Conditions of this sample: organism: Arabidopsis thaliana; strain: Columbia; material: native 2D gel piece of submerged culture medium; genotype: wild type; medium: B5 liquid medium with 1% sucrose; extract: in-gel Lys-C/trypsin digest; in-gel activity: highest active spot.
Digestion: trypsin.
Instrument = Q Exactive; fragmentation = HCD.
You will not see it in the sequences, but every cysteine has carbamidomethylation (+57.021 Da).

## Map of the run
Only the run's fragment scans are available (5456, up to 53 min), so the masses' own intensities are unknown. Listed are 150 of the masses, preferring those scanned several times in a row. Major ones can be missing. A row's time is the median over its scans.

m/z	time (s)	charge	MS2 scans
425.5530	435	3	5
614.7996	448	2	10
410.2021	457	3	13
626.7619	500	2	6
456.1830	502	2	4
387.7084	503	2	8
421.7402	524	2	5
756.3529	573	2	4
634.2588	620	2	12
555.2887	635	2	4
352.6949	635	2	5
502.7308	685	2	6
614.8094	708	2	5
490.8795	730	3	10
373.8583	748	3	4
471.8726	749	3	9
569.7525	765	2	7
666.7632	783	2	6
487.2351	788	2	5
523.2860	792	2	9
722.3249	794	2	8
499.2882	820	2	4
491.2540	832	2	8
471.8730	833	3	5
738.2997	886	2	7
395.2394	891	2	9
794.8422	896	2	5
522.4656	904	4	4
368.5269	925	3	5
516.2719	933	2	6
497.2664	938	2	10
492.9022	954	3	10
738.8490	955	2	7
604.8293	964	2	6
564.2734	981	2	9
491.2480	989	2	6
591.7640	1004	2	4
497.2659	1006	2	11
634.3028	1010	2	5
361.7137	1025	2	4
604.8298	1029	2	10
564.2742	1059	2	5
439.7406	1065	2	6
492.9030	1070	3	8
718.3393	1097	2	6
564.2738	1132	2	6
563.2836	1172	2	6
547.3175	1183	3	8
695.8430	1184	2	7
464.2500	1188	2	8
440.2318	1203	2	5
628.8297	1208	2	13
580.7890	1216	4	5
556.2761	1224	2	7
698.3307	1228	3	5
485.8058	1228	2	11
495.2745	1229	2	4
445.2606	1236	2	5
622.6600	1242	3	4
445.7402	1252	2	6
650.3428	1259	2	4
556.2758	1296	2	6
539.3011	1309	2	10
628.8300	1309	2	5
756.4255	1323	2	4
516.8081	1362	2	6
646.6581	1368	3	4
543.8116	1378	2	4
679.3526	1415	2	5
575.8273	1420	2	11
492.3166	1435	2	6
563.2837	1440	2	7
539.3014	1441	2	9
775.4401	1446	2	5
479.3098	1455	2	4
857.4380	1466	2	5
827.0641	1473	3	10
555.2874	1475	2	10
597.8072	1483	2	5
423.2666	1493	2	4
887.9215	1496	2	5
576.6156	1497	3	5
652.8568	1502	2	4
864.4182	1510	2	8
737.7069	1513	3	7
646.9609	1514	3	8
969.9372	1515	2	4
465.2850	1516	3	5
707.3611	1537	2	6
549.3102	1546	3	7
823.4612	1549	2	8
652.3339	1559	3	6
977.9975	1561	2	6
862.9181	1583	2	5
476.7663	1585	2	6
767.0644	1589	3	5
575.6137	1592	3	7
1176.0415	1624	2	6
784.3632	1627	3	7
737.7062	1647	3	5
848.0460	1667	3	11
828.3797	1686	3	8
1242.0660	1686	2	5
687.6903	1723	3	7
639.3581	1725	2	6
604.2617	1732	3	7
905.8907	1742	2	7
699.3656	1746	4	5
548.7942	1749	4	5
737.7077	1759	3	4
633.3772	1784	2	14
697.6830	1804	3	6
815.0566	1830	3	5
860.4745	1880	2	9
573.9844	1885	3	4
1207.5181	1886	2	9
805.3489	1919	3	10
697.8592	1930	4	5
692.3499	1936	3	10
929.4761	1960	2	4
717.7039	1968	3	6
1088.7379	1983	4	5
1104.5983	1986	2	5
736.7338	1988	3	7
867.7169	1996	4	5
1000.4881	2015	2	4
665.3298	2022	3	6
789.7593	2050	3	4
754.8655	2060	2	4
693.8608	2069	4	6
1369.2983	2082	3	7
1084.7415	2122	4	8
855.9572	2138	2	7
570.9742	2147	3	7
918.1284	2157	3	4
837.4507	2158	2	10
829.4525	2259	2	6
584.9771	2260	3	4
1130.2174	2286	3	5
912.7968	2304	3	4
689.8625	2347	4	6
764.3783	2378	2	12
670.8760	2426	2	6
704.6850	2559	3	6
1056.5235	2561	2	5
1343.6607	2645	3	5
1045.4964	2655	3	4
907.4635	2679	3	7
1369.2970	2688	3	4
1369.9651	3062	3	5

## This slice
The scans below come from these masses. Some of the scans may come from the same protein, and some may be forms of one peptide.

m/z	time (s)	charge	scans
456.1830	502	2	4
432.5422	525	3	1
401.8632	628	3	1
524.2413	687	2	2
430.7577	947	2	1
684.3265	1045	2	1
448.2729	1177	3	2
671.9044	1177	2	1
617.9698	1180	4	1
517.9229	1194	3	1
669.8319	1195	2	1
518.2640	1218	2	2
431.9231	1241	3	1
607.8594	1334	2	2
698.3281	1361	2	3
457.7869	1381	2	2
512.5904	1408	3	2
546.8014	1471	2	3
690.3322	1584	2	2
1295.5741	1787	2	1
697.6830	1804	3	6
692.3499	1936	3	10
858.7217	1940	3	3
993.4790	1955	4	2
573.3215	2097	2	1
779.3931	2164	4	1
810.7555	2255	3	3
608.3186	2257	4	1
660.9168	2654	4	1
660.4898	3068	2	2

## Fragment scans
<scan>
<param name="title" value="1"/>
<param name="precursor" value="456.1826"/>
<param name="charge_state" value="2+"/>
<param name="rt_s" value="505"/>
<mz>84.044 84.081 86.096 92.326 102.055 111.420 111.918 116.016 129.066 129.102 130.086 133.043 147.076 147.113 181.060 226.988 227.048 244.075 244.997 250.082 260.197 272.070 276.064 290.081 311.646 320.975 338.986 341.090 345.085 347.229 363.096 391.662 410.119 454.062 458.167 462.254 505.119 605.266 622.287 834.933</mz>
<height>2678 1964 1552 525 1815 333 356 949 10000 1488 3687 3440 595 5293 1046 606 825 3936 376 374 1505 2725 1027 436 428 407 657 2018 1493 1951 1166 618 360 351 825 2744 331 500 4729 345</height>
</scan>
Peptide matches: {"ECCDSIK": 0.99}
Protein: Non-specific lipid transfer protein GPI-anchored 7 (LTPG7, Q6NLF7, Arabidopsis thaliana)
Fragment matches:
| m/z | ion |
|---|---|
| 147.11 | y1 |
| 622.29 | y5 |
| 130.09 | y1-NH3 |
| 133.04 | immonium C(cam) |
| 462.25 | y4 |
| 272.07 | b2-H2O |
| 84.04 | immonium E-H2O |
| 84.08 | immonium K-NH3 |
| 347.23 | y3 |
| 102.06 | a1 |
| 86.10 | immonium L/I |
| 260.20 | y2 |
| 345.09 | internal CDS-H2O |
| 129.10 | y1-H2O |
| 363.10 | internal CDS |
| 276.06 | internal CD |
| 391.66 | y6++ |
| 605.27 | y5-NH3 |
| 290.08 | b2 |
| 311.65 | y5++ |

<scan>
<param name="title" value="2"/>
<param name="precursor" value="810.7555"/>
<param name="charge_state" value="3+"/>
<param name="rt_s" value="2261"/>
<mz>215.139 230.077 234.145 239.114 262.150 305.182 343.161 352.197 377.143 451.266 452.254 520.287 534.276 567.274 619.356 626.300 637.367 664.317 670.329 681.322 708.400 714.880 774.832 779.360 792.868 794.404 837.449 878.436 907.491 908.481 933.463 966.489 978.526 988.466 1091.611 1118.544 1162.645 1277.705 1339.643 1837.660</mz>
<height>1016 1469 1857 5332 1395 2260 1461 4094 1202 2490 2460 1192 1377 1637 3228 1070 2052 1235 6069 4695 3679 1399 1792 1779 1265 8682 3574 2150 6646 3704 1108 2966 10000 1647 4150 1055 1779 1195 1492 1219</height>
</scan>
Peptide matches: {"THIVSVAEETSNALALINDFASK": 0.99}
Protein: Pectinesterase inhibitor 7 (PMEI7, Q9SB37, Arabidopsis thaliana)
Fragment matches:
| m/z | ion |
|---|---|
| 978.53 | y9 |
| 794.40 | y7 |
| 907.49 | y8 |
| 670.33 | b13++ |
| 239.11 | b2 |
| 681.32 | y6 |
| 1091.61 | y10 |
| 352.20 | b3 |
| 708.40 | b7 |
| 837.45 | b8 |
| 619.36 | b6-H2O |
| 966.49 | b9 |
| 451.27 | b4 |
| 452.25 | y4 |
| 305.18 | y3 |
| 637.37 | b6 |
| 234.15 | y2 |
| 1162.65 | y11 |
| 567.27 | y5 |
| 1339.64 | b13 |
| 230.08 | internal ND |
| 343.16 | internal IND |
| 534.28 | b10++ |
| 377.14 | internal NDF |
| 520.29 | b5-H2O |
| 626.30 | b12-NH3++ |

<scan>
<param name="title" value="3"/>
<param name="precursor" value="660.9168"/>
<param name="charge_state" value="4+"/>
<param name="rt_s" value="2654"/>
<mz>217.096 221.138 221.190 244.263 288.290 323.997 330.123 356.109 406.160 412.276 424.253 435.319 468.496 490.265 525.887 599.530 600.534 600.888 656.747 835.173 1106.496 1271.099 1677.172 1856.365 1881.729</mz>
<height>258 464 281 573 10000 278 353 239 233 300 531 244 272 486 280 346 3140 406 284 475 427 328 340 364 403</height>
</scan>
Peptide matches: not identified

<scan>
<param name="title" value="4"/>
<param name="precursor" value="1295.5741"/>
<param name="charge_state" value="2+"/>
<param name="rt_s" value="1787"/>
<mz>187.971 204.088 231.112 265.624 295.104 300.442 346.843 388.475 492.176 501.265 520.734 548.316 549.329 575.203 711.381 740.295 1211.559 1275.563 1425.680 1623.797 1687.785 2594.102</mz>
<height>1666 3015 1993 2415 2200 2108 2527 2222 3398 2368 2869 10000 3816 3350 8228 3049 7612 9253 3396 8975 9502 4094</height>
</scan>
Peptide matches: {"FTFGDGDYPTTISM(ox)TNDYPIYR": 0.60, "something else": 0.40}
Protein: Kunitz trypsin inhibitor 6 (KTI6, Q0WNE5, Arabidopsis thaliana), if the peptide is right
Fragment matches:
| m/z | ion |
|---|---|
| 548.32 | y4 |
| 1687.79 | y14 |
| 1275.56 | y10 |
| 1623.80 | y14-CH4SO |
| 711.38 | y5 |
| 1211.56 | y10-CH4SO |
| 740.30 | b7 |
| 231.11 | b2-H2O |

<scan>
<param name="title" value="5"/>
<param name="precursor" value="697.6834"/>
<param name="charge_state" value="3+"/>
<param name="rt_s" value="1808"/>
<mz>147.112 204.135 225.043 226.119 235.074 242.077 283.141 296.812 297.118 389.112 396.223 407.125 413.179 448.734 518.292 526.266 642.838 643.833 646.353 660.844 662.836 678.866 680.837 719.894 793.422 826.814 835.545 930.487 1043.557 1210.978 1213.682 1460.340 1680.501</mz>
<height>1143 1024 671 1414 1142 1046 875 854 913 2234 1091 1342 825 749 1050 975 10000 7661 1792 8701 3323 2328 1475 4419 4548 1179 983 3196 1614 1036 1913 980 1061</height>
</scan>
Peptide matches: {"GDSM(ox)VFPQGLLHFQLNSGK": 0.99}
Protein: Germin-like protein subfamily 3 member 3 (GER3, P94072, Arabidopsis thaliana)
Fragment matches:
| m/z | ion |
|---|---|
| 793.42 | y7 |
| 719.89 | y13++ |
| 930.49 | y8 |
| 389.11 | b4-H2O |
| 1213.68 | y11 |
| 646.35 | y6 |
| 1043.56 | y9 |
| 407.13 | b4 |
| 147.11 | y1 |
| 396.22 | internal PQGL |
| 518.29 | y5 |
| 242.08 | b3-H2O |
| 204.14 | y2 |
| 283.14 | internal PQG |

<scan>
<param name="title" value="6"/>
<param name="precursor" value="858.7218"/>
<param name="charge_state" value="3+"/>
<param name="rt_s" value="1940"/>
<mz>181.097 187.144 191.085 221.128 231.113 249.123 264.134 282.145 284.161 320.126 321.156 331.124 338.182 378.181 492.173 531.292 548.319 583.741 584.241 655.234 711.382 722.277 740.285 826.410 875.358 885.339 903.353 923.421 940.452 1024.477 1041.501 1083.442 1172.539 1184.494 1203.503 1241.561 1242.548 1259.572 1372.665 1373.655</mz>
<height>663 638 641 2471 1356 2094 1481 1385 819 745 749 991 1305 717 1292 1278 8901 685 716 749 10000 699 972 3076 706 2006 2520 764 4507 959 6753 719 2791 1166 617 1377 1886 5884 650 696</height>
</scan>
Peptide matches: {"FTFGDGDYPTTISMTNDYPIYR": 0.99}
Protein: Kunitz trypsin inhibitor 6 (KTI6, Q0WNE5, Arabidopsis thaliana)
Fragment matches:
| m/z | ion |
|---|---|
| 711.38 | y5 |
| 548.32 | y4 |
| 1041.50 | y8 |
| 1259.57 | y10 |
| 940.45 | y7 |
| 826.41 | y6 |
| 1172.54 | y9 |
| 903.35 | b8 |
| 221.13 | a2 |
| 249.12 | b2 |
| 885.34 | b8-H2O |
| 1242.55 | y10-NH3 |
| 1241.56 | y10-H2O |
| 231.11 | b2-H2O |
| 338.18 | y2 |
| 531.29 | y4-NH3 |
| 1184.49 | b11-H2O |
| 331.12 | internal TND |
| 740.29 | b7 |
| 1024.48 | y8-NH3 |
| 923.42 | y7-NH3 |
| 321.16 | y2-NH3 |
| 320.13 | internal FGD |
| 1083.44 | b10-H2O |
| 378.18 | b3-H2O |
| 875.36 | a8 |
| 722.28 | b7-H2O |
| 1372.67 | y11 |

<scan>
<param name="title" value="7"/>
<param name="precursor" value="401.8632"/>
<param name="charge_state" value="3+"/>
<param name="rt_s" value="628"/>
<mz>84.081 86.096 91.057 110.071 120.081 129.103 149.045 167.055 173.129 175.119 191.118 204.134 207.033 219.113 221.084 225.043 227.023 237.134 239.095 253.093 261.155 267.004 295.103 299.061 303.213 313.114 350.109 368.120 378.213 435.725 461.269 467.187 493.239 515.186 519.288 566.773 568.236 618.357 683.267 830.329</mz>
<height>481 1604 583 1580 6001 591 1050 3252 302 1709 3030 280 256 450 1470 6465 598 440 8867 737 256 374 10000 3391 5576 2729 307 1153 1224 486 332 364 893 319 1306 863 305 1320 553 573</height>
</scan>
Peptide matches: {"AFDDHVTDKR": 0.99}
Protein: Eukaryotic aspartyl protease family protein (At3g51330, Q84WU7, Arabidopsis thaliana)
Fragment matches:
| m/z | ion |
|---|---|
| 120.08 | immonium F |
| 303.21 | y2 |
| 191.12 | a2 |
| 175.12 | y1 |
| 110.07 | immonium H |
| 618.36 | y5 |
| 519.29 | y4 |
| 378.21 | y6++ |
| 368.12 | internal DDH |
| 493.24 | y8++ |
| 566.77 | y9++ |
| 435.73 | y7++ |
| 84.08 | immonium K-NH3 |
| 219.11 | b2 |
| 467.19 | internal DDHV |
| 515.19 | internal FDDH |

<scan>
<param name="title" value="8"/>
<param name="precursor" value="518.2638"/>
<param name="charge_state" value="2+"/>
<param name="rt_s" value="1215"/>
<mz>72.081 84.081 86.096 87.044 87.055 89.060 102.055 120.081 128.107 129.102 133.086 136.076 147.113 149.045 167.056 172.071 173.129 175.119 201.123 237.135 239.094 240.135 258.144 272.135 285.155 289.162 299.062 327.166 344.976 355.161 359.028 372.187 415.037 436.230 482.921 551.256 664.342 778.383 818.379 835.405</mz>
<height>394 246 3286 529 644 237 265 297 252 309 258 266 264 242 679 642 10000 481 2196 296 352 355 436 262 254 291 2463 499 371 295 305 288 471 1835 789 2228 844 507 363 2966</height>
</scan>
Peptide matches: {"SLGNIDFNR": 0.99}
Protein: Polygalacturonase inhibitor 1 (PGIP1, Q9M5J9, Arabidopsis thaliana)
Fragment matches:
| m/z | ion |
|---|---|
| 173.13 | a2 |
| 86.10 | immonium L/I |
| 835.41 | y7 |
| 551.26 | y4 |
| 201.12 | b2 |
| 436.23 | y3 |
| 664.34 | y5 |
| 87.06 | immonium N |
| 172.07 | internal GN |
| 778.38 | y6 |
| 175.12 | y1 |
| 258.14 | b3 |
| 818.38 | y7-NH3 |
| 240.14 | b3-H2O |
| 120.08 | immonium F |
| 355.16 | b4-NH3 |
| 289.16 | y2 |
| 372.19 | b4 |
| 272.14 | y2-NH3 |
| 285.16 | internal LGN |

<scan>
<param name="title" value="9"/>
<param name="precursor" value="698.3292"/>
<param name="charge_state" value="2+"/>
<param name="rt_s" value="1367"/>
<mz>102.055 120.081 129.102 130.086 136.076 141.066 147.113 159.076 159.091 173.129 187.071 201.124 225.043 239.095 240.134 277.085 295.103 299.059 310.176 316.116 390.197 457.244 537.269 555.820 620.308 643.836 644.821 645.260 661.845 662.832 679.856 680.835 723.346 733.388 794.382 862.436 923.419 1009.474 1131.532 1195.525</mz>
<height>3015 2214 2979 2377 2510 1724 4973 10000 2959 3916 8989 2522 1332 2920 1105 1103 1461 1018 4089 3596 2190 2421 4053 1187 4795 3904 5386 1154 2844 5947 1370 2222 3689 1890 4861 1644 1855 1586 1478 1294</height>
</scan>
Peptide matches: {"LSGEM(ox)EIYFYK": 0.99}
Protein: Kunitz trypsin inhibitor 6 (KTI6, Q0WNE5, Arabidopsis thaliana)
Fragment matches:
| m/z | ion |
|---|---|
| 147.11 | y1 |
| 620.31 | y4 |
| 310.18 | y2 |
| 173.13 | a2 |
| 102.06 | immonium E |
| 129.10 | y1-H2O |
| 201.12 | b2 |
| 136.08 | immonium Y |
| 457.24 | y3 |
| 130.09 | y1-NH3 |
| 120.08 | immonium F |
| 733.39 | y5 |
| 862.44 | y6 |
| 1009.47 | y7 |
| 1131.53 | y9-CH4SO |
| 1195.53 | y9 |
| 645.26 | b6-H2O |
| 240.13 | b3-H2O |

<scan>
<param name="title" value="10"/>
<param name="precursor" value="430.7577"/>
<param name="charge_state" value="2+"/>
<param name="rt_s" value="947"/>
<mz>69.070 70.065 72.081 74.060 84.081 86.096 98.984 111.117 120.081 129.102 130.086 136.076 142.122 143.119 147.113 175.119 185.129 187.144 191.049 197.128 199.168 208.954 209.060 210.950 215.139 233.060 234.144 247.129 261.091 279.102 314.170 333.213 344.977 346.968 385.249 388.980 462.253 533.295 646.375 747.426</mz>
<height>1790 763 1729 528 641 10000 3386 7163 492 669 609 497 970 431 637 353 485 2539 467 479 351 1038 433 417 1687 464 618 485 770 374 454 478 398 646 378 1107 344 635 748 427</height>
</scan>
Peptide matches: {"ITIAEVSK": 0.99}
Protein: Putative pectinesterase/pectinesterase inhibitor 24 (PME24, Q9SG77, Arabidopsis thaliana)
Fragment matches:
| m/z | ion |
|---|---|
| 86.10 | immonium L/I |
| 187.14 | a2 |
| 72.08 | immonium V |
| 215.14 | b2 |
| 646.38 | y6 |
| 129.10 | y1-H2O |
| 84.08 | immonium K-NH3 |
| 147.11 | y1 |
| 533.30 | y5 |
| 234.14 | y2 |
| 130.09 | y1-NH3 |
| 74.06 | immonium T |
| 185.13 | internal IA |
| 197.13 | b2-H2O |
| 333.21 | y3 |
| 314.17 | internal IAE |
| 747.43 | y7 |
| 462.25 | y4 |

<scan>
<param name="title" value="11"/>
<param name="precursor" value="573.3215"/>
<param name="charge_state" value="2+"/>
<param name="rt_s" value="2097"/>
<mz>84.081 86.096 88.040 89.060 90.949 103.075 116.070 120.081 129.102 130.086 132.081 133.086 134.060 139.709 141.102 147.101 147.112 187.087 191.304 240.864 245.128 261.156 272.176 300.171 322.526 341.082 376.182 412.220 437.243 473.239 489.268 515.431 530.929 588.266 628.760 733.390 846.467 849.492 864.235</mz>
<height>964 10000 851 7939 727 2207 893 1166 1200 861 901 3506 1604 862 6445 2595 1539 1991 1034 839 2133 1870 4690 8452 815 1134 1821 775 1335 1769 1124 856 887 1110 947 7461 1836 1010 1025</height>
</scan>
Peptide matches: {"IWIPFLDNK": 0.99}
Protein: Probable LRR receptor-like protein kinase At1g51890 (At1g51890, C0LGG6, Arabidopsis thaliana)
Fragment matches:
| m/z | ion |
|---|---|
| 86.10 | immonium L/I |
| 300.17 | b2 |
| 733.39 | y6 |
| 272.18 | a2 |
| 245.13 | internal PF |
| 261.16 | y2 |
| 846.47 | y7 |
| 376.18 | y3 |
| 473.24 | internal PFLD |
| 147.11 | y1 |
| 129.10 | y1-H2O |
| 120.08 | immonium F |
| 489.27 | y4 |
| 84.08 | immonium K-NH3 |
| 130.09 | y1-NH3 |
| 88.04 | immonium D |

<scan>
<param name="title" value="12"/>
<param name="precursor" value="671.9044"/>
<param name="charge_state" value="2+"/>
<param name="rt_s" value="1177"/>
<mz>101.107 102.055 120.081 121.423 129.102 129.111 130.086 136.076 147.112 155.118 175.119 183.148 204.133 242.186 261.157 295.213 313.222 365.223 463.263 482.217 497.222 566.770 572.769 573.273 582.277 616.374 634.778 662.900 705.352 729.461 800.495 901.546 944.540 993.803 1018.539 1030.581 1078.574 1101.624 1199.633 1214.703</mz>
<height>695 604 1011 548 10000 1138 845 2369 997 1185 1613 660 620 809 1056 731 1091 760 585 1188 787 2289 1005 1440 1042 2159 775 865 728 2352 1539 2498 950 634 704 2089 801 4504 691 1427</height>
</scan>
Peptide matches: {"KLAETALAVSIAR": 0.99}
Protein: Pectinesterase inhibitor 7 (PMEI7, Q9SB37, Arabidopsis thaliana)
Fragment matches:
| m/z | ion |
|---|---|
| 1101.62 | y11 |
| 901.55 | y9 |
| 729.46 | y7 |
| 616.37 | y6 |
| 1030.58 | y10 |
| 175.12 | y1 |
| 800.50 | y8 |
| 1214.70 | y12 |
| 313.22 | b3 |
| 662.90 | precursor-H2O++ |
| 242.19 | b2 |
| 295.21 | b3-H2O |
| 101.11 | a1 |
| 102.06 | immonium E |

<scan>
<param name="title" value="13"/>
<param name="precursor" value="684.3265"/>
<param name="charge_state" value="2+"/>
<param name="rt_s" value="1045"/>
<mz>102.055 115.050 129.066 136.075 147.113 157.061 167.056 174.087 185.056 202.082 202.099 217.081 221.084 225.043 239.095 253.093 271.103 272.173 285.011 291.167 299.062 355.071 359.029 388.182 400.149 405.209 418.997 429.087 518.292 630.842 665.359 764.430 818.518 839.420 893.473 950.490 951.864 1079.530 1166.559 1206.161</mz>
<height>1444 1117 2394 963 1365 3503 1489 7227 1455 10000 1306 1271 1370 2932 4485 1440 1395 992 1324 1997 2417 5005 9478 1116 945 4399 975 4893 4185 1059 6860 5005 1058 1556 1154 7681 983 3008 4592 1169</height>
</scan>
Peptide matches: {"NSSEGEVFLNGSK": 0.99}
Protein: Kunitz trypsin inhibitor 6 (KTI6, Q0WNE5, Arabidopsis thaliana)
Fragment matches:
| m/z | ion |
|---|---|
| 202.08 | b2 |
| 950.49 | y9 |
| 174.09 | a2 |
| 665.36 | y6 |
| 764.43 | y7 |
| 1166.56 | y11 |
| 405.21 | y4 |
| 518.29 | y5 |
| 1079.53 | y10 |
| 291.17 | y3 |
| 185.06 | b2-NH3 |
| 102.06 | immonium E |
| 271.10 | b3-H2O |
| 147.11 | y1 |
| 217.08 | internal SE |
| 893.47 | y8 |
| 388.18 | y4-NH3 |
| 400.15 | b4-H2O |

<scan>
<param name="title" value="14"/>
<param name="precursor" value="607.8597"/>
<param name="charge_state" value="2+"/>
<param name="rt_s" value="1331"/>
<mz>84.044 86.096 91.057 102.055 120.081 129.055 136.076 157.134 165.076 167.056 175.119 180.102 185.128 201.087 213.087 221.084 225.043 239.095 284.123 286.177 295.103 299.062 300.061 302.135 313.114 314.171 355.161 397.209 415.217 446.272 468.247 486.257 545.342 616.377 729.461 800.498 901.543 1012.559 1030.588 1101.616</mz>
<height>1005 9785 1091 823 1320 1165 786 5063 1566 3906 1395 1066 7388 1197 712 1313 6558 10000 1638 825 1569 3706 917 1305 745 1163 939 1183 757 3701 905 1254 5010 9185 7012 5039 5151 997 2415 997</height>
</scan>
Compared with scan 12, the neutral mass is about 128.09 Da lighter. Shared peaks include scan 12's y1, y6, y7, y8, y9, y10 and y11. Shifted by that mass: scan 12's b3 to 185.13 (b2 here).
Peptide matches: {"LAETALAVSIAR": 0.99}
Protein: Pectinesterase inhibitor 7 (PMEI7, Q9SB37, Arabidopsis thaliana)
Fragment matches:
| m/z | ion |
|---|---|
| 86.10 | immonium L/I |
| 616.38 | y6 |
| 185.13 | b2 |
| 729.46 | y7 |
| 901.54 | y9 |
| 157.13 | a2 |
| 800.50 | y8 |
| 545.34 | y5 |
| 446.27 | y4 |
| 1030.59 | y10 |
| 284.12 | internal AET-H2O |
| 175.12 | y1 |
| 302.14 | internal AET |
| 486.26 | b5 |
| 201.09 | internal AE |
| 397.21 | b4-H2O |
| 314.17 | b3 |
| 84.04 | immonium E-H2O |
| 1101.62 | y11 |
| 468.25 | b5-H2O |
| 286.18 | a3 |
| 102.06 | immonium E |
| 415.22 | b4 |

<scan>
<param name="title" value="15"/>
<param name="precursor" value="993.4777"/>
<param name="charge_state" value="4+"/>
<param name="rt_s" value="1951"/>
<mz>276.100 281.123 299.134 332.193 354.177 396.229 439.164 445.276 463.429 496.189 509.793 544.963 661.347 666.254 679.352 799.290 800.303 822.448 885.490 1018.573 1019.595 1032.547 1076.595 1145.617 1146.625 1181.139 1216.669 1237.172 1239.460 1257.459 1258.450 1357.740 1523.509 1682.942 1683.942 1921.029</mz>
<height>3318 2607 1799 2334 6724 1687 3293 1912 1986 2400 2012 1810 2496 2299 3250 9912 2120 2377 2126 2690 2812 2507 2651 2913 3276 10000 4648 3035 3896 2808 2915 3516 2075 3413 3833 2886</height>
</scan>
Peptide matches: {"M(ox)QYGSTDPNSCPQQPLMVTHPNLAAPTPVMFVLANK": 0.90}
Protein: Kunitz trypsin inhibitor 6 (KTI6, Q0WNE5, Arabidopsis thaliana)
Fragment matches:
| m/z | ion |
|---|---|
| 1181.14 | y22++ |
| 799.29 | b7 |
| 354.18 | internal PQQ |
| 1216.67 | y11 |
| 1239.46 | b11-H2O |
| 1683.94 | y16 13C |
| 1357.74 | y25++ |
| 1682.94 | y16 |
| 276.10 | b2 |
| 439.16 | b3 |
| 1921.03 | y18 |
| 1257.46 | b11 |
| 1018.57 | y9 |
| 281.12 | internal PNS-H2O |
| 496.19 | b4 |
| 822.45 | y7 |
| 332.19 | y3 |
| 666.25 | b6-H2O |
| 509.79 | y9++ |
| 445.28 | y4 |
| 299.13 | internal PNS |

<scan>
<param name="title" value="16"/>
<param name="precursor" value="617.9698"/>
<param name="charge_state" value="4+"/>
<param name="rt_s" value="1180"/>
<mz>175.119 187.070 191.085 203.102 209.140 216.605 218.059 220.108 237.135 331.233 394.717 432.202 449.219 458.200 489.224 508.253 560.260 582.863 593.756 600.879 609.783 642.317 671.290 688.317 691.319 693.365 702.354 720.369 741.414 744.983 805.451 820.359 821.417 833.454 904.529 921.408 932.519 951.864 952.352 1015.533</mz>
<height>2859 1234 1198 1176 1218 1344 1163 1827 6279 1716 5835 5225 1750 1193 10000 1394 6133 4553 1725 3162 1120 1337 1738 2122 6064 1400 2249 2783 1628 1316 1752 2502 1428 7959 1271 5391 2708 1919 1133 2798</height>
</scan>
Peptide matches: no peptide assigned

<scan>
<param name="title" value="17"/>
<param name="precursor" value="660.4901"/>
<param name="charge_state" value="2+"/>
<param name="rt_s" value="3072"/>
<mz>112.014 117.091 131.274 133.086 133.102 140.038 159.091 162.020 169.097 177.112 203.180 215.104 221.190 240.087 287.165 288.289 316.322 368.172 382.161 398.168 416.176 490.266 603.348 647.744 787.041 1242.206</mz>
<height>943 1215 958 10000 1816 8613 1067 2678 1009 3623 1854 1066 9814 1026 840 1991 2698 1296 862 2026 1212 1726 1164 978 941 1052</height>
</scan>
Peptide matches: unidentified

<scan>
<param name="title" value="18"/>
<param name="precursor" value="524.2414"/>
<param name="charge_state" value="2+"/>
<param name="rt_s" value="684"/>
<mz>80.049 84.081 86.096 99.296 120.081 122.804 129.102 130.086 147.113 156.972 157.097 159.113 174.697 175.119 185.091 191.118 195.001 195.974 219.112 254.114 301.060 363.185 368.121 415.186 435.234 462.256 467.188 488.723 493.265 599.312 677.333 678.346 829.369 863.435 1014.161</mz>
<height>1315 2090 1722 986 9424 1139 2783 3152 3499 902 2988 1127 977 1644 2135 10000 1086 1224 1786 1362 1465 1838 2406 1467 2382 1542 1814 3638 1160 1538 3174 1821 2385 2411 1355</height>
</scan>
Compared with scan 7, this peptide measures about 156.10 Da lighter. The peaks in common include scan 7's b2. Shifted by that mass, divided by the ion's charge: that scan's y2 to 147.11 (y1 here), y4 to 363.19 (y3 here), y5 to 462.26 (y4 here), y8++ to 415.19 (y7++ here), y9++ to 488.72 (y8++ here).
Peptide matches: {"AFDDHVTDK": 0.99}
Protein: Eukaryotic aspartyl protease family protein (At3g51330, Q84WU7, Arabidopsis thaliana)
Fragment matches:
| m/z | ion |
|---|---|
| 191.12 | a2 |
| 120.08 | immonium F |
| 488.72 | y8++ |
| 147.11 | y1 |
| 130.09 | y1-NH3 |
| 129.10 | y1-H2O |
| 368.12 | internal DDH |
| 829.37 | y7 |
| 84.08 | immonium K-NH3 |
| 363.19 | y3 |
| 467.19 | internal DDHV |
| 219.11 | b2 |
| 462.26 | y4 |
| 599.31 | y5 |
| 415.19 | y7++ |

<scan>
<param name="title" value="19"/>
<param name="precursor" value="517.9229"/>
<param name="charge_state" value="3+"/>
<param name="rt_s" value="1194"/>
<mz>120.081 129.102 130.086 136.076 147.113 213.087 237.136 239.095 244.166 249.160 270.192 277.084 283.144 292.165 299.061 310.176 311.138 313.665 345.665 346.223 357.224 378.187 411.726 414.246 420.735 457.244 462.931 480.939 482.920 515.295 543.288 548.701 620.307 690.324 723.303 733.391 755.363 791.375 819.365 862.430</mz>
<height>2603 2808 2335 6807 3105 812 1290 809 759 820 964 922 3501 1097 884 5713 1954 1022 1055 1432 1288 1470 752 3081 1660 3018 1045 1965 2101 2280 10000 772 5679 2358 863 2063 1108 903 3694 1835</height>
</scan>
Against scan 9, the neutral mass is about 156.10 Da heavier. Recurring here: that scan's y1, y2, y3, y4, y5 and y6. Shifted by that mass: that scan's b2 to 357.22 (b3 here).
Peptide matches: {"RLSGEM(ox)EIYFYK": 0.99}
Protein: Kunitz trypsin inhibitor 6 (KTI6, Q0WNE5, Arabidopsis thaliana)
Fragment matches:
| m/z | ion |
|---|---|
| 543.29 | b5 |
| 136.08 | immonium Y |
| 310.18 | y2 |
| 620.31 | y4 |
| 819.37 | b7 |
| 283.14 | internal YF-CO |
| 147.11 | y1 |
| 414.25 | b4 |
| 457.24 | y3 |
| 129.10 | y1-H2O |
| 120.08 | immonium F |
| 690.32 | b6 |
| 130.09 | y1-NH3 |
| 515.30 | a5 |
| 733.39 | y5 |
| 311.14 | internal YF |
| 862.43 | y6 |
| 357.22 | b3 |
| 755.36 | b7-CH4SO |
| 292.17 | y2-H2O |
| 345.67 | b6++ |
| 270.19 | b2 |
| 277.08 | internal EM(ox) |
| 791.38 | a7 |

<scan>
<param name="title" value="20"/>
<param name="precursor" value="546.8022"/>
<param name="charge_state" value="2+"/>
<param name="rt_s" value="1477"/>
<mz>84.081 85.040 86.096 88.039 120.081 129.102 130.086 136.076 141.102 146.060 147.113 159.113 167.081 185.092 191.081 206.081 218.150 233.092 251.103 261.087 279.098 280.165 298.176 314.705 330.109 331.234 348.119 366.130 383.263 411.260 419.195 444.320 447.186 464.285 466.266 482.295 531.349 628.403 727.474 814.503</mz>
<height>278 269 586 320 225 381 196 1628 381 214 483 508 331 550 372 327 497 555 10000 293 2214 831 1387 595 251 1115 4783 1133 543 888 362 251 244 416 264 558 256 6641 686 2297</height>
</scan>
Peptide matches: {"DYSVPSILAK": 0.99}
Protein: Eukaryotic aspartyl protease family protein (At3g51330, Q84WU7, Arabidopsis thaliana)
Fragment matches:
| m/z | ion |
|---|---|
| 251.10 | a2 |
| 628.40 | y6 |
| 348.12 | b3-H2O |
| 814.50 | y8 |
| 279.10 | b2 |
| 136.08 | immonium Y |
| 298.18 | internal PSI |
| 366.13 | b3 |
| 331.23 | y3 |
| 411.26 | internal PSIL |
| 280.17 | internal PSI-H2O |
| 727.47 | y7 |
| 314.71 | y6++ |
| 86.10 | immonium L/I |
| 482.30 | internal PSILA |
| 185.09 | internal PS |
| 218.15 | y2 |
| 147.11 | y1 |
| 129.10 | y1-H2O |
| 167.08 | internal PS-H2O |
| 88.04 | a1 |
| 261.09 | b2-H2O |
| 84.08 | immonium K-NH3 |
| 531.35 | y5 |
| 444.32 | y4 |
| 447.19 | b4-H2O |
| 130.09 | y1-NH3 |

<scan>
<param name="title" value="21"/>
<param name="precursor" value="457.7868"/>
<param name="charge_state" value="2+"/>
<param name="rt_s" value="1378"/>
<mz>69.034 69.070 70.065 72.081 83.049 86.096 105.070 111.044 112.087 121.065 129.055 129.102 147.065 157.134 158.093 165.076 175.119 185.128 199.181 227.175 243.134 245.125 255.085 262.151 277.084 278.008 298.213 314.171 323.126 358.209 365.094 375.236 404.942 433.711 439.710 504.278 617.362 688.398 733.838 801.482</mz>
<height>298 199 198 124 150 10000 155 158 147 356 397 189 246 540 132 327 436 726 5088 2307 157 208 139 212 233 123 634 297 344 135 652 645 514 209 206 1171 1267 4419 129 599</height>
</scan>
Peptide matches: {"ILALELSR": 0.90, "ILALEISR": 0.10}
Protein: Polygalacturonase inhibitor 1 (PGIP1, Q9M5J9, Arabidopsis thaliana) (or a close relative)
Fragment matches, taking the likeliest candidate:
| m/z | ion |
|---|---|
| 86.10 | immonium L/I |
| 199.18 | a2 |
| 688.40 | y6 |
| 227.18 | b2 |
| 617.36 | y5 |
| 504.28 | y4 |
| 185.13 | internal LA |
| 375.24 | y3 |
| 298.21 | b3 |
| 801.48 | y7 |
| 157.13 | internal LA-CO |
| 175.12 | y1 |
| 314.17 | internal ALE |
| 262.15 | y2 |
| 245.13 | y2-NH3 |
| 243.13 | internal LE |
| 112.09 | immonium R-NH3 |
| 358.21 | y3-NH3 |
| 158.09 | y1-NH3 |

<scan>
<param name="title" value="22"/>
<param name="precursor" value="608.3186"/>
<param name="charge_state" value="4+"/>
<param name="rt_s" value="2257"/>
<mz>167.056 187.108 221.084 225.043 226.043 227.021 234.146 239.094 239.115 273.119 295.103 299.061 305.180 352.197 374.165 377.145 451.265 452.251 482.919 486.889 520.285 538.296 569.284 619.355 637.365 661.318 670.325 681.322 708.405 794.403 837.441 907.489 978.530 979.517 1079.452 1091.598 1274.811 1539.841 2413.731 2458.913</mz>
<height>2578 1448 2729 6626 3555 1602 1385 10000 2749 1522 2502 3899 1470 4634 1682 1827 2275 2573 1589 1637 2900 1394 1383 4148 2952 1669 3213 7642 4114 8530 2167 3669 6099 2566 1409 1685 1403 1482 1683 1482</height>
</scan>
Same neutral mass as scan 2, at another charge and at about the same time. Shared peaks include that scan's y2, y3, y4, y6, y7, y8, y9 and y10.
Peptide matches: {"THIVSVAEETSNALALINDFASK": 0.99}
Protein: Pectinesterase inhibitor 7 (PMEI7, Q9SB37, Arabidopsis thaliana)
Fragment matches:
| m/z | ion |
|---|---|
| 794.40 | y7 |
| 681.32 | y6 |
| 978.53 | y9 |
| 352.20 | b3 |
| 619.36 | b6-H2O |
| 708.41 | b7 |
| 907.49 | y8 |
| 670.33 | b13++ |
| 637.37 | b6 |
| 520.29 | b5-H2O |
| 239.12 | b2 |
| 452.25 | y4 |
| 451.27 | b4 |
| 837.44 | b8 |
| 377.15 | internal NDF |
| 1091.60 | y10 |
| 374.17 | internal TSNA |
| 661.32 | b13-H2O++ |
| 273.12 | internal SNA |
| 305.18 | y3 |
| 187.11 | internal VS |
| 538.30 | b5 |
| 234.15 | y2 |

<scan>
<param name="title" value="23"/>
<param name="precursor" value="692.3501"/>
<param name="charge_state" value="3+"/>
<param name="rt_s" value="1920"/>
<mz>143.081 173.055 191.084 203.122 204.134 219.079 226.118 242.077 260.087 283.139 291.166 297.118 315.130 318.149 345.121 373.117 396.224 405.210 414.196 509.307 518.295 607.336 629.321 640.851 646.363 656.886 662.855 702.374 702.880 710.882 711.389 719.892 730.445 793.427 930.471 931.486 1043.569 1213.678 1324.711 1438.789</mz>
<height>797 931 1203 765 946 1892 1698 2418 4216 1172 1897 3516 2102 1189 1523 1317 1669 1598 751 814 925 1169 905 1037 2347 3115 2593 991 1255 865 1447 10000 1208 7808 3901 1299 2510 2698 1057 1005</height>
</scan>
Against scan 5, this peptide measures about 16.00 Da lighter. The peaks in common include scan 5's y2, y5, y6, y7, y8, y9, y11 and y13++.
Peptide matches: {"GDSMVFPQGLLHFQLNSGK": 0.99}
Protein: Germin-like protein subfamily 3 member 3 (GER3, P94072, Arabidopsis thaliana)
Fragment matches:
| m/z | ion |
|---|---|
| 719.89 | y13++ |
| 793.43 | y7 |
| 260.09 | b3 |
| 930.47 | y8 |
| 1213.68 | y11 |
| 662.86 | y12-NH3++ |
| 1043.57 | y9 |
| 242.08 | b3-H2O |
| 646.36 | y6 |
| 291.17 | y3 |
| 219.08 | internal SM |
| 226.12 | internal PQ |
| 396.22 | internal PQGL |
| 405.21 | y4 |
| 711.39 | y13-NH3++ |
| 373.12 | b4-H2O |
| 191.08 | internal SM-CO |
| 318.15 | internal SMV |
| 283.14 | internal PQG |
| 607.34 | y11++ |
| 1324.71 | y12-NH3 |
| 1438.79 | y13 |
| 204.13 | y2 |
| 173.06 | b2 |
| 518.30 | y5 |
| 629.32 | y6-NH3 |
| 710.88 | y13-H2O++ |
| 509.31 | internal PQGLL |

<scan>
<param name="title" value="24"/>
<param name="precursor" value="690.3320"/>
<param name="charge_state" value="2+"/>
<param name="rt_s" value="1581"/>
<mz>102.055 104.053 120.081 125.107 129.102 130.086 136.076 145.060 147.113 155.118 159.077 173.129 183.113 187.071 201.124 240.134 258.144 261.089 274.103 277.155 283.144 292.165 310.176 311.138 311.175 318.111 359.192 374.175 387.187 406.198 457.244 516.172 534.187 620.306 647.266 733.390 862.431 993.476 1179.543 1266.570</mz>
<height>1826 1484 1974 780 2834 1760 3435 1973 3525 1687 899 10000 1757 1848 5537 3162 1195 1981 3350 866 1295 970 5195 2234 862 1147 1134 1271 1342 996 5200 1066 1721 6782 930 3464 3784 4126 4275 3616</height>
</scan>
Compared with scan 9, the neutral mass is about 15.99 Da lighter. Shared peaks include scan 9's b2, y1, y2, y3, y4, y5 and y6. Moved by the same mass: scan 9's y7 to 993.48, y9 to 1179.54.
Peptide matches: {"LSGEMEIYFYK": 0.99}
Protein: Kunitz trypsin inhibitor 6 (KTI6, Q0WNE5, Arabidopsis thaliana)
Fragment matches:
| m/z | ion |
|---|---|
| 173.13 | a2 |
| 620.31 | y4 |
| 201.12 | b2 |
| 457.24 | y3 |
| 310.18 | y2 |
| 1179.54 | y9 |
| 993.48 | y7 |
| 862.43 | y6 |
| 1266.57 | y10 |
| 147.11 | y1 |
| 733.39 | y5 |
| 136.08 | immonium Y |
| 274.10 | internal SGE |
| 240.13 | b3-H2O |
| 129.10 | y1-H2O |
| 311.14 | internal YF |
| 261.09 | internal EM |
| 120.08 | immonium F |
| 145.06 | internal SG |
| 187.07 | internal GE |
| 102.06 | immonium E |
| 130.09 | y1-NH3 |
| 183.11 | b2-H2O |
| 104.05 | immonium M |
| 387.19 | b4 |
| 283.14 | internal YF-CO |
| 374.18 | internal MEI |
| 258.14 | b3 |
| 318.11 | internal GEM |
| 359.19 | a4 |
| 406.20 | internal EIY |
| 292.17 | y2-H2O |
| 647.27 | b6 |
| 159.08 | internal GE-CO |
| 277.16 | internal IY |

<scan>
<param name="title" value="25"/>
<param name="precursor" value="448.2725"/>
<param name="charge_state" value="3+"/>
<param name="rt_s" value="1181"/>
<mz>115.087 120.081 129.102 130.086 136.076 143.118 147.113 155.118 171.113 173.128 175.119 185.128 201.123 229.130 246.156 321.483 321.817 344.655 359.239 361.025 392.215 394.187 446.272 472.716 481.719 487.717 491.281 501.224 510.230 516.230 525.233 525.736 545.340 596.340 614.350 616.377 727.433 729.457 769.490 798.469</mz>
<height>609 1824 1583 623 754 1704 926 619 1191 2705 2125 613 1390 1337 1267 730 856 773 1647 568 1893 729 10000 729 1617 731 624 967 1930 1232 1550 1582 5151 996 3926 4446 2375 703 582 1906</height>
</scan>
Same neutral mass as scan 12, in a different charge state and at about the same time. The peaks in common include that scan's y1, y6 and y7.
Peptide matches: {"KLAETALAVSIAR": 0.99}
Protein: Pectinesterase inhibitor 7 (PMEI7, Q9SB37, Arabidopsis thaliana)
Fragment matches:
| m/z | ion |
|---|---|
| 446.27 | y4 |
| 545.34 | y5 |
| 616.38 | y6 |
| 614.35 | b6 |
| 173.13 | internal SI-CO |
| 727.43 | b7 |
| 175.12 | y1 |
| 798.47 | b8 |
| 143.12 | internal AV-CO |
| 359.24 | y3 |
| 201.12 | internal SI |
| 229.13 | y2-NH3 |
| 246.16 | y2 |
| 171.11 | internal AV |
| 596.34 | b6-H2O |
| 729.46 | y7 |
| 185.13 | internal LA |

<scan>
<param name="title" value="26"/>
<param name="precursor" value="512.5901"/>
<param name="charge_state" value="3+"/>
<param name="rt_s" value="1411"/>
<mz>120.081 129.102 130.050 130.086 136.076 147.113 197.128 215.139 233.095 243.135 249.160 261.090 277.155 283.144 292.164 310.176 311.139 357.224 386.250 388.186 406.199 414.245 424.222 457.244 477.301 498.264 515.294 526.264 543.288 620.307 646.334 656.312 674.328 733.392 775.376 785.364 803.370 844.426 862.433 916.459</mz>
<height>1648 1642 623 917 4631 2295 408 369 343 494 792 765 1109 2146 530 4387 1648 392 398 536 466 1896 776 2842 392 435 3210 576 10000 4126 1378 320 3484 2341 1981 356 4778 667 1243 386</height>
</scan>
Against scan 19, the neutral mass is about 16.00 Da lighter. The peaks in common include scan 19's b4, b5, y1, y2, y3, y4, y5 and y6. Moved by the same mass: scan 19's b6 to 674.33, b7 to 803.37.
Peptide matches: {"RLSGEMEIYFYK": 0.99}
Protein: Kunitz trypsin inhibitor 6 (KTI6, Q0WNE5, Arabidopsis thaliana)
Fragment matches:
| m/z | ion |
|---|---|
| 543.29 | b5 |
| 803.37 | b7 |
| 136.08 | immonium Y |
| 310.18 | y2 |
| 620.31 | y4 |
| 674.33 | b6 |
| 515.29 | a5 |
| 457.24 | y3 |
| 733.39 | y5 |
| 147.11 | y1 |
| 283.14 | internal YF-CO |
| 775.38 | a7 |
| 414.25 | b4 |
| 120.08 | immonium F |
| 311.14 | internal YF |
| 129.10 | y1-H2O |
| 646.33 | a6 |
| 862.43 | y6 |
| 277.16 | internal IY |
| 130.09 | y1-NH3 |
| 249.16 | internal IY-CO |
| 424.22 | internal IYF |
| 261.09 | internal EM |
| 844.43 | y6-H2O |
| 526.26 | b5-NH3 |
| 388.19 | internal EIY-H2O |
| 292.16 | y2-H2O |
| 243.14 | internal EI |
| 406.20 | internal EIY |
| 386.25 | a4 |
| 357.22 | b3 |
| 916.46 | b8 |
| 215.14 | internal EI-CO |
| 785.36 | b7-H2O |
| 233.10 | internal EM-CO |
| 656.31 | b6-H2O |

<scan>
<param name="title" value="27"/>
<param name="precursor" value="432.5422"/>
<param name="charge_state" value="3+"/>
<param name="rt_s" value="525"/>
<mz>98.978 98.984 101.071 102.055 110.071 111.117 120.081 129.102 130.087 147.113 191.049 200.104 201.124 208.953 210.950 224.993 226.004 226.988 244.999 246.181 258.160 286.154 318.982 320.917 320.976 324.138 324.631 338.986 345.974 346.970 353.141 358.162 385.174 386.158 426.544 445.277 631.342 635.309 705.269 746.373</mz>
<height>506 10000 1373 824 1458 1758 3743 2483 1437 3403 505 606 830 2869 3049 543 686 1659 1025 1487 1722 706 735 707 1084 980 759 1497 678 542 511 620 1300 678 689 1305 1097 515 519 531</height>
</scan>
Peptide matches: {"QHHFDGEAQVK": 0.99}
Protein: Fasciclin-like arabinogalactan protein 17 (FLA17, Q66GR0, Arabidopsis thaliana)
Fragment matches:
| m/z | ion |
|---|---|
| 120.08 | immonium F |
| 147.11 | y1 |
| 129.10 | y1-H2O |
| 246.18 | y2 |
| 110.07 | immonium H |
| 130.09 | y1-NH3 |
| 101.07 | a1 |
| 445.28 | y4 |
| 385.17 | b3-H2O |
| 631.34 | y6 |
| 324.14 | b5-H2O++ |
| 102.06 | immonium E |
| 324.63 | b5-NH3++ |
| 426.54 | precursor-H2O+++ |
| 386.16 | b3-NH3 |
| 746.37 | y7 |
| 705.27 | b6-NH3 |
| 353.14 | b6-NH3++ |

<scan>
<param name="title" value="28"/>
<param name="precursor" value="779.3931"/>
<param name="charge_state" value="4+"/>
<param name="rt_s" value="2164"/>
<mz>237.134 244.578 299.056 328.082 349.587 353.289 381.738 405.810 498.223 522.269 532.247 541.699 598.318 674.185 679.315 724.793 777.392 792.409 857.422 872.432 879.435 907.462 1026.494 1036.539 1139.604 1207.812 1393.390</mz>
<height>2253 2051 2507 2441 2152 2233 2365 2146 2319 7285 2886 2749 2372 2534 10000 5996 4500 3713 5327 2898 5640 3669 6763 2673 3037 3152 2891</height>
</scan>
Peptide matches: {"HVIGDPGTPAKPGEEIDVYLFSLFNENR": 0.90}
Protein: Glucan endo-1,3-beta-glucosidase 12 (At4g29360, Q8VYE5, Arabidopsis thaliana)
Fragment matches:
| m/z | ion |
|---|---|
| 679.32 | y5 |
| 522.27 | b5 |
| 1026.49 | y8 |
| 879.44 | y7 |
| 857.42 | b17++ |
| 777.39 | b8 |
| 792.41 | y6 |
| 1139.60 | y9 |
| 532.25 | y4 |
| 1036.54 | b20-NH3++ |
| 237.13 | b2 |

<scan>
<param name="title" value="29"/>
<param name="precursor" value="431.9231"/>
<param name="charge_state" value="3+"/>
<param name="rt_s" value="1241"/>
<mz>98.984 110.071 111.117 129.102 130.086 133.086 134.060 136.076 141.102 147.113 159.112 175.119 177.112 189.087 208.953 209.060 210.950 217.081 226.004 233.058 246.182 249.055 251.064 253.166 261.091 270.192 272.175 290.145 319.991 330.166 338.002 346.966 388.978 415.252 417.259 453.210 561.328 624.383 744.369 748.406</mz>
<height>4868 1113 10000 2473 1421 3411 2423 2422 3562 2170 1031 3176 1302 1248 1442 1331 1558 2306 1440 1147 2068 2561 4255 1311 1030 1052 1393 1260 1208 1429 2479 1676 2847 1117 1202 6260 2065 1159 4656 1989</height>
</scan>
Peptide matches: {"VSELIQHLNIK": 0.60, "something else": 0.40}
Protein: Glucan endo-1,3-beta-glucosidase 12 (At4g29360, Q8VYE5, Arabidopsis thaliana), if the peptide is right
Fragment matches:
| m/z | ion |
|---|---|
| 129.10 | y1-H2O |
| 147.11 | y1 |
| 130.09 | y1-NH3 |
| 624.38 | y5 |
| 110.07 | immonium H |
| 159.11 | a2 |

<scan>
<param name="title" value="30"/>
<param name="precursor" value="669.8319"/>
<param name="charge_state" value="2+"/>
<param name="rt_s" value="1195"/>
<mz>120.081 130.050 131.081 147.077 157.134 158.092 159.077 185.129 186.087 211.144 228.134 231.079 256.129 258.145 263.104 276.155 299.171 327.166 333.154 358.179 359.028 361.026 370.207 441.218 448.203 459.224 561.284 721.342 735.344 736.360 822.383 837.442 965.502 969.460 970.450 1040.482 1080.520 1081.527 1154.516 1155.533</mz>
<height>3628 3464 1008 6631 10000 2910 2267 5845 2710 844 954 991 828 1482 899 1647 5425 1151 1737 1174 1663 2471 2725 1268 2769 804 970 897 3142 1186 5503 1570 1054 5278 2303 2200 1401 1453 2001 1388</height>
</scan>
Peptide matches: {"AINAFSSSLGDEK": 0.99}
Protein: Putative pectinesterase/pectinesterase inhibitor 24 (PME24, Q9SG77, Arabidopsis thaliana)
Fragment matches:
| m/z | ion |
|---|---|
| 157.13 | a2 |
| 185.13 | b2 |
| 822.38 | y8 |
| 299.17 | b3 |
| 969.46 | y9 |
| 120.08 | immonium F |
| 735.34 | y7 |
| 158.09 | internal NA-CO |
| 448.20 | y4 |
| 370.21 | b4 |
| 186.09 | internal NA |
| 1040.48 | y10 |
| 1154.52 | y11 |
| 333.15 | internal NAF |
| 276.16 | y2 |
| 258.15 | y2-H2O |
| 561.28 | y5 |
| 228.13 | internal IN |

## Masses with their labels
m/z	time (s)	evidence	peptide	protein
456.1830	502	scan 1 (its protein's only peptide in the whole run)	ECCDSIK	LTPG7 (rests on one peptide)
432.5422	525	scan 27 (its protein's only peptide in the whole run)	QHHFDGEAQVK	FLA17 (rests on one peptide)
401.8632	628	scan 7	AFDDHVTDKR	Eukaryotic aspartyl protease family protein (Q84WU7)
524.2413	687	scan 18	AFDDHVTDK	Eukaryotic aspartyl protease family protein (Q84WU7)
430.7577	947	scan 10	ITIAEVSK	PME24
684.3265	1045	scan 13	NSSEGEVFLNGSK	KTI6
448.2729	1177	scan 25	KLAETALAVSIAR	PMEI7
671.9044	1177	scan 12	KLAETALAVSIAR	PMEI7
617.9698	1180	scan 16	unlabelled	-
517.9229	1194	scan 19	RLSGEM(ox)EIYFYK	KTI6
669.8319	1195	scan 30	AINAFSSSLGDEK	PME24
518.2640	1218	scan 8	SLGNIDFNR	PGIP1
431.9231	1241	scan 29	VSELIQHLNIK (uncertain)	At4g29360, if the peptide is right
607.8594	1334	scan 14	LAETALAVSIAR	PMEI7
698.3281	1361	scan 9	LSGEM(ox)EIYFYK	KTI6
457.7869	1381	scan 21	ILALELSR	PGIP1 (or a close relative)
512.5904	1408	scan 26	RLSGEMEIYFYK	KTI6
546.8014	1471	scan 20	DYSVPSILAK	Eukaryotic aspartyl protease family protein (Q84WU7)
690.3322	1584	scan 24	LSGEMEIYFYK	KTI6
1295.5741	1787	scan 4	FTFGDGDYPTTISM(ox)TNDYPIYR (uncertain)	KTI6, if the peptide is right
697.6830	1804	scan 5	GDSM(ox)VFPQGLLHFQLNSGK	GER3
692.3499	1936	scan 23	GDSMVFPQGLLHFQLNSGK	GER3
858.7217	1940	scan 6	FTFGDGDYPTTISMTNDYPIYR	KTI6
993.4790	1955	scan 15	M(ox)QYGSTDPNSCPQQPLMVTHPNLAAPTPVMFVLANK	KTI6
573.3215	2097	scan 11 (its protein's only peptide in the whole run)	IWIPFLDNK	At1g51890 (rests on one peptide)
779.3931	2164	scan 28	HVIGDPGTPAKPGEEIDVYLFSLFNENR	At4g29360
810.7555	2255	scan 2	THIVSVAEETSNALALINDFASK	PMEI7
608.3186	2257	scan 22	THIVSVAEETSNALALINDFASK	PMEI7
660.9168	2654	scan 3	unlabelled	-
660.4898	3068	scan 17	unlabelled	-

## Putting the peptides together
- Scans 2, 12, 14, 22 and 25: 3 peptides of Pectinesterase inhibitor 7 (PMEI7, Q9SB37, Arabidopsis thaliana). These scans cover residues 68-80 and 178-200 of its 201 residues.
- Scans 6, 9, 13, 15, 19, 24 and 26: 5 peptides of Kunitz trypsin inhibitor 6 (KTI6, Q0WNE5, Arabidopsis thaliana). These scans cover residues 60-95, 127-139, 159-180 and 185-196 of its 203 residues. Scan 4 may belong here too.
- Scans 7, 18 and 20: 3 peptides of Eukaryotic aspartyl protease family protein (At3g51330, Q84WU7, Arabidopsis thaliana). These scans cover residues 251-260 and 348-357 of its 529 residues.
- Scans 8 and 21: 2 peptides of Polygalacturonase inhibitor 1 (PGIP1, Q9M5J9, Arabidopsis thaliana). These scans cover residues 169-176 and 211-219 of its 330 residues. 1 of the peptides could also come from a close relative.
- Scans 10 and 30: 2 peptides of Putative pectinesterase/pectinesterase inhibitor 24 (PME24, Q9SG77, Arabidopsis thaliana). These scans cover residues 108-128 of its 561 residues.